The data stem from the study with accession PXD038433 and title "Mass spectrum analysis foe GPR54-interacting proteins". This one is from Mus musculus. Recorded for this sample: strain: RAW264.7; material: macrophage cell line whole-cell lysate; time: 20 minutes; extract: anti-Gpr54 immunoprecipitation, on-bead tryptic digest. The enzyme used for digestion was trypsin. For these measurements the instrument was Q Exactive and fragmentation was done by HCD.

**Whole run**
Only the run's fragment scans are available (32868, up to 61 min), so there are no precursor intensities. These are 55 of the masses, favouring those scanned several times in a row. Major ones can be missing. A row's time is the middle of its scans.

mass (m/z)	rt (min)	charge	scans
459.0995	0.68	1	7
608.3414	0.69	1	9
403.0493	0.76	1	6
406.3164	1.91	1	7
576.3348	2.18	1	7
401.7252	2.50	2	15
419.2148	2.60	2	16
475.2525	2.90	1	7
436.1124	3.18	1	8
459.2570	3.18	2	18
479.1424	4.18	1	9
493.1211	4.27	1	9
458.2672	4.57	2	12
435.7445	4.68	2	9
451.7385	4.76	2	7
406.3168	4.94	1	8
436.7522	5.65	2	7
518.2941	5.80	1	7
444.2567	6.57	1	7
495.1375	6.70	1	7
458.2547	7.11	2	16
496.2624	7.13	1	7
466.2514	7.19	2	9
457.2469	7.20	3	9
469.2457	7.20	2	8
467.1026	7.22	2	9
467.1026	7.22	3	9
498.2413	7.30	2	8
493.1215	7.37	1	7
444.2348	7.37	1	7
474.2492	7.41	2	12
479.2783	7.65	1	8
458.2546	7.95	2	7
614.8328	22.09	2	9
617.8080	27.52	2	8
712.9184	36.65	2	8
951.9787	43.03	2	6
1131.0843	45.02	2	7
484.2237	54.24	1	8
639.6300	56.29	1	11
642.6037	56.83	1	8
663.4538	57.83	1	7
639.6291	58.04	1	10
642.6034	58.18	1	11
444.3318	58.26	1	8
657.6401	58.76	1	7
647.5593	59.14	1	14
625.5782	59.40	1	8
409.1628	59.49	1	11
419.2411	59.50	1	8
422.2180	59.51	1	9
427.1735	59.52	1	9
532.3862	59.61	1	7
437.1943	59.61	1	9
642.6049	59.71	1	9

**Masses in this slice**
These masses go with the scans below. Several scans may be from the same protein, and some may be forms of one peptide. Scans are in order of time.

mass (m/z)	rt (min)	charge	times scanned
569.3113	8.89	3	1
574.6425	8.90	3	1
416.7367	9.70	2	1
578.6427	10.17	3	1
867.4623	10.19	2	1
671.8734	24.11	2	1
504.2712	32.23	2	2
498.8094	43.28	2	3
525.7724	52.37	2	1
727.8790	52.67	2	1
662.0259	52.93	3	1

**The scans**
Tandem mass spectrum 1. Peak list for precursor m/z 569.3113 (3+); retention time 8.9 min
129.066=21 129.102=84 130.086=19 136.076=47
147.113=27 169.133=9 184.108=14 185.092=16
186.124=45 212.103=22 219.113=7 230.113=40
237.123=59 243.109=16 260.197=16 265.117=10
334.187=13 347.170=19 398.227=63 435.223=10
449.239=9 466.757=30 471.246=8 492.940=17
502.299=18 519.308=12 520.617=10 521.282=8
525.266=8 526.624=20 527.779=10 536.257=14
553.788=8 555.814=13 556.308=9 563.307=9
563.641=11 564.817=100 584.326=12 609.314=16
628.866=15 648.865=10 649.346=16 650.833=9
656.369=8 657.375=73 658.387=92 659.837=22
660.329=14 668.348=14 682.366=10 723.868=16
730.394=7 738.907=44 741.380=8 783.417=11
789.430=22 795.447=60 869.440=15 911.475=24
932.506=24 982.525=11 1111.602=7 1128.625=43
Marked peaks: 147.11 -> y(1), 260.20 -> y(2), 502.30 -> y(4), 658.39 -> y(6), 795.45 -> y(7), 398.23 -> y(7)(2+), 932.51 -> y(8), 466.76 -> y(8)(2+), 1128.63 -> y(10), 564.82 -> y(10)(2+), 628.87 -> y(11)(2+), 657.38 -> y(12)(2+), 738.91 -> y(13)(2+), 492.94 -> y(13)(3+), 789.43 -> y(14)(2+), 526.62 -> y(14)(3+), 129.07 -> b(2), 230.11 -> b(3), 911.48 -> b(9), 659.84 -> b(13)(2+), 723.87 -> b(14)(2+), 129.10 -> y(1)-18, 130.09 -> y(1)-17, 1111.60 -> y(10)-17, 556.31 -> y(10)-17(2+), 648.87 -> y(12)-17(2+), 730.39 -> y(13)-17(2+), 212.10 -> b(3)-18, 650.83 -> b(13)-18(2+), 563.31 -> prec-18(3+), 186.12 -> internal-GK, 237.12 -> internal-TY-28, 243.11 -> internal-NQ, 265.12 -> internal-TY, 334.19 -> internal-PVH, 471.25 -> internal-PVHH, 136.08 -> imm(Y), 563.64 -> prec-18(3+) 13C
Peptide: GATYGKPVHHGVNQLK
Est. probability: 99%
Protein: Large ribosomal subunit protein eL15 (Rpl15, Q9CZM2)

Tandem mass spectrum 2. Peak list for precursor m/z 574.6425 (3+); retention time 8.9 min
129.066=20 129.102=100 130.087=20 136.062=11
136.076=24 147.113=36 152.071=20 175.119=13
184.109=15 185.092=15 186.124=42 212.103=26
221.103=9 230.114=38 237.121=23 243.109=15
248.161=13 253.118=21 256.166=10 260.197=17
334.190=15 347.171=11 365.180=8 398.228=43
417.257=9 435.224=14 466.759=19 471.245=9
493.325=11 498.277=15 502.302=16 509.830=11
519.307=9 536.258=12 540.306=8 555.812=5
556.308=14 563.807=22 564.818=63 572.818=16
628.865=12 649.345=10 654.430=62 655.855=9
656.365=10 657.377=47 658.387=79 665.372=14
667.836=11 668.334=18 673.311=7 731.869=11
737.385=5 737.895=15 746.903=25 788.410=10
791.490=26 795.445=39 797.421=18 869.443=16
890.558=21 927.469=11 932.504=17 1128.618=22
Marked peaks: none
Peptide: none found

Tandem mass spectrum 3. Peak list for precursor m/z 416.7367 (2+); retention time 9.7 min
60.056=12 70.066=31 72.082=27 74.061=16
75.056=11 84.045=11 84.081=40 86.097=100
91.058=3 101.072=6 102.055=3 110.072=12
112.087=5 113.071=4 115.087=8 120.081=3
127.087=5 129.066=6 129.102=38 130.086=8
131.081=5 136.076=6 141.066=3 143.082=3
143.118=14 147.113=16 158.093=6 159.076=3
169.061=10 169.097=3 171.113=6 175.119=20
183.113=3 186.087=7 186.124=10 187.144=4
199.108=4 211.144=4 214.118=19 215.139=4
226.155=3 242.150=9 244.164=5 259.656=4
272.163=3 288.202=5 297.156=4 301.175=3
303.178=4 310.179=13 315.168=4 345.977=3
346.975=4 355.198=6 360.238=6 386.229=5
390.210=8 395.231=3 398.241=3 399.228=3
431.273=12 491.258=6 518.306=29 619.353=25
Marked peaks: 147.11 -> y(1), 360.24 -> y(3), 431.27 -> y(4), 518.31 -> y(5), 259.66 -> y(5)(2+), 619.35 -> y(6), 310.18 -> y(6)(2+), 214.12 -> b(2), 315.17 -> b(3), 129.10 -> y(1)-18, 130.09 -> y(1)-17, 301.18 -> y(6)-18(2+), 297.16 -> b(3)-18, 186.12 -> a(2), 74.06 -> imm(T), 84.08 -> imm(K-17), 86.10 -> imm(L/I), 112.09 -> imm(R-17)
Peptide: (+43.01)-GLTSAGRK
Est. probability: 85%
Protein: Large ribosomal subunit protein eL15 (Rpl15, Q9CZM2)

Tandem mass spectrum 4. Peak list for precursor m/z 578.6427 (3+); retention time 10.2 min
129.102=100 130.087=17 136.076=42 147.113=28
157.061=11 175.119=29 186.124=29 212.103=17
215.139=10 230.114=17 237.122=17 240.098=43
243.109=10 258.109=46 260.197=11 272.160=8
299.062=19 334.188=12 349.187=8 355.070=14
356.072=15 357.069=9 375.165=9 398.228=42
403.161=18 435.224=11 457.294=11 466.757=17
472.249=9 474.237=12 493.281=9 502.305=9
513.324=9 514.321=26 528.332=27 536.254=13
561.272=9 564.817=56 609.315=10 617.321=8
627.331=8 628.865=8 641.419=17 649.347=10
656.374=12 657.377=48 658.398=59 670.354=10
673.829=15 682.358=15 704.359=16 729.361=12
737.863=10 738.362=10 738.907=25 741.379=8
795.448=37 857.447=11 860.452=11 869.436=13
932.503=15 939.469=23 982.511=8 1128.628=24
Relative to scan 1, this peptide measures about 27.99 Da heavier. Shared peaks include scan 1's y(7)(2+), y(8), y(8)(2+), y(10), y(10)(2+), y(11)(2+), y(12)(2+) and y(13)(2+). Moved by the same mass, divided by the ion's charge: that scan's b(2) to 157.06, b(3) to 258.11, b(9) to 939.47, b(13)(2+) to 673.83, b(14)(2+) to 737.86.
Marked peaks: 147.11 -> y(1), 260.20 -> y(2), 795.45 -> y(7), 398.23 -> y(7)(2+), 932.50 -> y(8), 466.76 -> y(8)(2+), 1128.63 -> y(10), 564.82 -> y(10)(2+), 628.87 -> y(11)(2+), 657.38 -> y(12)(2+), 738.91 -> y(13)(2+), 157.06 -> b(2), 258.11 -> b(3), 939.47 -> b(9), 673.83 -> b(13)(2+), 737.86 -> b(14)(2+), 129.10 -> y(1)-18, 130.09 -> y(1)-17, 240.10 -> b(3)-18, 403.16 -> b(4)-18, 230.11 -> a(3), 186.12 -> internal-GK, 243.11 -> internal-NQ, 334.19 -> internal-PVH, 349.19 -> internal-YGK, 136.08 -> imm(Y), 738.36 -> b(14)(2+) 13C
Peptide: (+27.99)-GATYGKPVHHGVNQLK
Est. probability: 85%
Protein: Large ribosomal subunit protein eL15 (Rpl15, Q9CZM2)

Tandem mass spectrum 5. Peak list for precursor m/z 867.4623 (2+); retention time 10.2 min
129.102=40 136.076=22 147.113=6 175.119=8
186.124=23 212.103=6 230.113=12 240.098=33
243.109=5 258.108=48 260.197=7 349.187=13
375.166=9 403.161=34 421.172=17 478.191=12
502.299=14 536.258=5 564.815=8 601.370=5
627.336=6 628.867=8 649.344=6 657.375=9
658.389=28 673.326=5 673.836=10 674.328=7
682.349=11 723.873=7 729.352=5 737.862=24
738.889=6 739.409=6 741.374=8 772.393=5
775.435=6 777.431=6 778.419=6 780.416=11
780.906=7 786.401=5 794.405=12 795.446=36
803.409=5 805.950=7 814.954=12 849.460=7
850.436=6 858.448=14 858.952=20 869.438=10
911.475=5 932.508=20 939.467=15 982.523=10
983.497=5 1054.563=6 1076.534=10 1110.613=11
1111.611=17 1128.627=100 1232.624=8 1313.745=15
The same neutral mass as scan 4, at another charge and at about the same time. Recurring here: that scan's y(1), y(2), y(7), y(8), y(10), y(10)(2+), y(11)(2+) and y(12)(2+).
Marked peaks: 147.11 -> y(1), 260.20 -> y(2), 502.30 -> y(4), 601.37 -> y(5), 658.39 -> y(6), 795.45 -> y(7), 932.51 -> y(8), 1128.63 -> y(10), 564.82 -> y(10)(2+), 628.87 -> y(11)(2+), 1313.75 -> y(12), 657.38 -> y(12)(2+), 258.11 -> b(3), 421.17 -> b(4), 478.19 -> b(5), 939.47 -> b(9), 1076.53 -> b(10), 1232.62 -> b(12), 673.84 -> b(13)(2+), 737.86 -> b(14)(2+), 794.41 -> b(15)(2+), 129.10 -> y(1)-18, 778.42 -> y(7)-17, 1111.61 -> y(10)-17, 240.10 -> b(3)-18, 403.16 -> b(4)-18, 729.35 -> b(14)-17(2+), 230.11 -> a(3), 911.48 -> a(9), 858.45 -> prec-18(2+), 858.95 -> prec-17(2+), 186.12 -> internal-GK, 243.11 -> internal-NQ, 349.19 -> internal-YGK, 627.34 -> internal-PVHHGV, 136.08 -> imm(Y)
Peptide: (+27.99)-GATYGKPVHHGVNQLK
Est. probability: 90%
Protein: Large ribosomal subunit protein eL15 (Rpl15, Q9CZM2)

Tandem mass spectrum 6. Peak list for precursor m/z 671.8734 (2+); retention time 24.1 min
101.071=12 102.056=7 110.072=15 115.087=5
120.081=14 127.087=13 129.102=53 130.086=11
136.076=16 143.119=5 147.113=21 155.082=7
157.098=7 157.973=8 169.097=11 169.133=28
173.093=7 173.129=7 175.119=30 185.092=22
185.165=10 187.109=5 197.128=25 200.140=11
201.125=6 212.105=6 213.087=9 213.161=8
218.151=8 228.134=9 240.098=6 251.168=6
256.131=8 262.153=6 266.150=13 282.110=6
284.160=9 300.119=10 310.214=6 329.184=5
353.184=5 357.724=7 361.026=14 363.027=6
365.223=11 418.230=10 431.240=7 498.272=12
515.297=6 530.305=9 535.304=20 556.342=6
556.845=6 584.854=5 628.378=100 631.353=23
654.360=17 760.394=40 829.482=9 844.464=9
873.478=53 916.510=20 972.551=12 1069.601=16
Marked peaks: 175.12 -> y(1), 431.24 -> y(3), 530.31 -> y(4), 631.35 -> y(5), 760.39 -> y(6), 873.48 -> y(7), 972.55 -> y(8), 1069.60 -> y(9), 535.30 -> y(9)(2+), 187.11 -> b(2), 169.10 -> b(2)-18, 256.13 -> b(3)-18, 353.18 -> b(4)-18, 266.15 -> internal-SPV-18, 284.16 -> internal-SPV, 310.21 -> internal-PVL, 329.18 -> internal-TVQ, 101.07 -> imm(Q), 102.06 -> imm(E)
Peptide: VSSPVLETVQQR
Est. probability: 99%
Protein: Serine/arginine repetitive matrix protein 2 (Srrm2, Q8BTI8)

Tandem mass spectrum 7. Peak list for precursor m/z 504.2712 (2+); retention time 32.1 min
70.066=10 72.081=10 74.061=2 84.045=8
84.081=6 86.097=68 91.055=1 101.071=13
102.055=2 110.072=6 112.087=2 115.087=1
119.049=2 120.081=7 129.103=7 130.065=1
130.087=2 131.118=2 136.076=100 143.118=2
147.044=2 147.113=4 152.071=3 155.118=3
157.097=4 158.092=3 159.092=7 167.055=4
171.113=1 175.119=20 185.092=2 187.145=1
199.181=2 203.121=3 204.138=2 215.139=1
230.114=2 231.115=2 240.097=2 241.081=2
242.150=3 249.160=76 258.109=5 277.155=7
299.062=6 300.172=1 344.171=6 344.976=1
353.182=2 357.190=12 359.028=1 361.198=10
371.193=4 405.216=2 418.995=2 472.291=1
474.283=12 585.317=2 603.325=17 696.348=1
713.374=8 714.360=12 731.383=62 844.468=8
Marked peaks: 175.12 -> y(1), 361.20 -> y(2), 474.28 -> y(3), 603.33 -> y(4), 731.38 -> y(5), 844.47 -> y(6), 277.16 -> b(2), 405.22 -> b(3), 158.09 -> y(1)-17, 344.17 -> y(2)-17, 585.32 -> y(4)-18, 713.37 -> y(5)-18, 714.36 -> y(5)-17, 357.19 -> y(5)-18(2+), 249.16 -> a(2), 230.11 -> internal-QE-28, 240.10 -> internal-QE-18, 242.15 -> internal-IQ, 258.11 -> internal-QE, 300.17 -> internal-LW, 353.18 -> internal-IQE-18, 371.19 -> internal-IQE, 84.05 -> imm(E-18), 86.10 -> imm(L/I), 101.07 -> imm(Q), 102.06 -> imm(E), 112.09 -> imm(R-17), 136.08 -> imm(Y), 159.09 -> imm(W)
Peptide: YIQELWR
Est. probability: 99%
Protein: Large ribosomal subunit protein eL15 (Rpl15, Q9CZM2)

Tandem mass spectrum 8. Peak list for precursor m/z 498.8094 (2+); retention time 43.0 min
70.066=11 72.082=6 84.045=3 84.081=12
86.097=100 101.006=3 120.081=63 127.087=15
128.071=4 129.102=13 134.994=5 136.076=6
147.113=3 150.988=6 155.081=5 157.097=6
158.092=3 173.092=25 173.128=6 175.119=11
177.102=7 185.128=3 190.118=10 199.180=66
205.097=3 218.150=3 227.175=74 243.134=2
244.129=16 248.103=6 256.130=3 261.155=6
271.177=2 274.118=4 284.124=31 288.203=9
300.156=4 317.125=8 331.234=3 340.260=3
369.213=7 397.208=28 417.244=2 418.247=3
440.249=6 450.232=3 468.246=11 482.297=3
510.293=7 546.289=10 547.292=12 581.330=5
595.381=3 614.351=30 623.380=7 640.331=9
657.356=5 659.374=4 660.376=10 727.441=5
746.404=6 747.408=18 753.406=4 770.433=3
Marked peaks: none
Peptide: no reliable match

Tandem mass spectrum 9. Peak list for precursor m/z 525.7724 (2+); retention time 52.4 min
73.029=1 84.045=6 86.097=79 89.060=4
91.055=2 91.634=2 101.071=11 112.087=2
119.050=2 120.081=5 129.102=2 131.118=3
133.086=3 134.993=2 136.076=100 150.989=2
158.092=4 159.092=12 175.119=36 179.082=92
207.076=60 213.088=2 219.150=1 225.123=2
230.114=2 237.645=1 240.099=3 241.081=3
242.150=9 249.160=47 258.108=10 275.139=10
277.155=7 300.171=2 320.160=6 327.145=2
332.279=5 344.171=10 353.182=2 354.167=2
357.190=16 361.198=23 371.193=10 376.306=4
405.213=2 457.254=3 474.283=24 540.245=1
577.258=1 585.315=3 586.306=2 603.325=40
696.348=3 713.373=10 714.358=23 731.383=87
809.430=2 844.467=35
Against scan 7, this peptide measures about 43.00 Da heavier. Shared peaks include that scan's y(1), y(2), y(3), y(4), y(5) and y(6). Moved by the same mass: that scan's b(2) to 320.16.
Marked peaks: 175.12 -> y(1), 361.20 -> y(2), 474.28 -> y(3), 603.33 -> y(4), 731.38 -> y(5), 844.47 -> y(6), 207.08 -> b(1), 320.16 -> b(2), 577.26 -> b(4), 158.09 -> y(1)-17, 344.17 -> y(2)-17, 457.25 -> y(3)-17, 585.32 -> y(4)-18, 713.37 -> y(5)-18, 714.36 -> y(5)-17, 357.19 -> y(5)-18(2+), 179.08 -> a(1), 230.11 -> internal-QE-28, 240.10 -> internal-QE-18, 242.15 -> internal-IQ, 258.11 -> internal-QE, 300.17 -> internal-LW, 353.18 -> internal-IQE-18, 371.19 -> internal-IQE, 84.05 -> imm(E-18), 86.10 -> imm(L/I), 101.07 -> imm(Q), 112.09 -> imm(R-17), 136.08 -> imm(Y), 159.09 -> imm(W)
Peptide: (+43.01)-YIQELWR
Est. probability: 90%
Protein: Large ribosomal subunit protein eL15 (Rpl15, Q9CZM2)

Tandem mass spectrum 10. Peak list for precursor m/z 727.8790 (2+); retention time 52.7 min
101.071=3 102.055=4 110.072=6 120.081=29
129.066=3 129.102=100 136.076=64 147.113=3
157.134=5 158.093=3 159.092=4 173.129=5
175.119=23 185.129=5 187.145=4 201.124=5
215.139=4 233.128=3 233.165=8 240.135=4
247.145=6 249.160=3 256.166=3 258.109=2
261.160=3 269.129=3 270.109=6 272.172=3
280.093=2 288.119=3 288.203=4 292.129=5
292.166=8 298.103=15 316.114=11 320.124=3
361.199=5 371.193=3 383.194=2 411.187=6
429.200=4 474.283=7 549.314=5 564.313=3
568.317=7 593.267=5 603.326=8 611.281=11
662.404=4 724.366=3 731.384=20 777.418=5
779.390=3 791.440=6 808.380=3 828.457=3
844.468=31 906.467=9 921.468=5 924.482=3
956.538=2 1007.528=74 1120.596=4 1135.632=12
Against scan 7, the neutral mass is about 447.22 Da heavier. Recurring here: scan 7's y(1), y(2), y(3), y(4), y(5) and y(6). Moved by the same mass: that scan's b(2) to 724.37 (b(6) here).
Marked peaks: 175.12 -> y(1), 361.20 -> y(2), 474.28 -> y(3), 603.33 -> y(4), 731.38 -> y(5), 844.47 -> y(6), 1007.53 -> y(7), 1135.63 -> y(8), 568.32 -> y(8)(2+), 320.12 -> b(3), 611.28 -> b(5), 724.37 -> b(6), 158.09 -> y(1)-17, 593.27 -> b(5)-18, 129.07 -> a(2), 292.13 -> a(3), 258.11 -> internal-QE, 292.17 -> internal-YK, 371.19 -> internal-IQE, 101.07 -> imm(Q), 102.06 -> imm(E), 136.08 -> imm(Y), 159.09 -> imm(W)
Peptide: (+27.99)-GAYKYIQELWR
Est. probability: 60%
Protein: Large ribosomal subunit protein eL15 (Rpl15, Q9CZM2), if the peptide is right

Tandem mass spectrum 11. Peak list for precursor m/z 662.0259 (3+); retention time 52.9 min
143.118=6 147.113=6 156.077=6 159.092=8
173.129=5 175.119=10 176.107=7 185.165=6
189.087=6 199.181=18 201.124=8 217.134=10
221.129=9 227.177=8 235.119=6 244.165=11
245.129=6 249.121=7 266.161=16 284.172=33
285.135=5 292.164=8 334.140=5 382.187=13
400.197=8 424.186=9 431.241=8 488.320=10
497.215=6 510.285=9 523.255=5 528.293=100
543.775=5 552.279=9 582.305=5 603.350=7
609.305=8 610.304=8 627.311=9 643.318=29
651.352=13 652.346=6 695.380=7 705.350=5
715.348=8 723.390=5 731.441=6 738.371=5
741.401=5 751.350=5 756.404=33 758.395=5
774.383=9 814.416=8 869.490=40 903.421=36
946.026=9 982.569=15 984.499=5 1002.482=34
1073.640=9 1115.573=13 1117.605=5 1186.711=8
Marked peaks: 147.11 -> y(1), 284.17 -> y(2), 431.24 -> y(3), 528.29 -> y(4), 643.32 -> y(5), 756.40 -> y(6), 869.49 -> y(7), 982.57 -> y(8), 189.09 -> b(2), 627.31 -> b(5), 774.38 -> b(6), 903.42 -> b(7), 1002.48 -> b(8), 1115.57 -> b(9), 266.16 -> y(2)-18, 510.29 -> y(4)-18, 334.14 -> b(3)-18, 609.31 -> b(5)-18, 199.18 -> internal-IL-28, 217.13 -> internal-PF-28, 227.18 -> internal-IL, 245.13 -> internal-PF, 285.14 -> internal-FH, 292.16 -> internal-YK, 382.19 -> internal-PFH, 424.19 -> internal-FFE, 497.22 -> internal-DPFH, 523.26 -> internal-FFEV, 552.28 -> internal-KFFE
Peptide: STYKFFEVILIDPFHK
Est. probability: 99%
Protein: Large ribosomal subunit protein eL15 (Rpl15, Q9CZM2)

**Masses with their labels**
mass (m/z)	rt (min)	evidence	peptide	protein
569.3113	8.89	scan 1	GATYGKPVHHGVNQLK	Rpl15
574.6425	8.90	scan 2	no label	-
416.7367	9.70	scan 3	(+43.01)-GLTSAGRK	Rpl15
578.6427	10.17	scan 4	(+27.99)-GATYGKPVHHGVNQLK	Rpl15
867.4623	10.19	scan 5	(+27.99)-GATYGKPVHHGVNQLK	Rpl15
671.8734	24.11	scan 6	VSSPVLETVQQR	Srrm2
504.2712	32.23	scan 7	YIQELWR	Rpl15
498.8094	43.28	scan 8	no label	-
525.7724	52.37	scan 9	(+43.01)-YIQELWR	Rpl15
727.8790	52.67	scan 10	(+27.99)-GAYKYIQELWR (uncertain)	Rpl15, if the peptide is right
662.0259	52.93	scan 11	STYKFFEVILIDPFHK	Rpl15

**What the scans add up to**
- Scans 1, 3, 4, 5, 7, 9 and 11: 4 peptides of Large ribosomal subunit protein eL15 (Rpl15, Q9CZM2). These scans cover residues 6-12, 78-93, 125-140 and 163-170 of its 204 residues. Scan 10 may belong here too.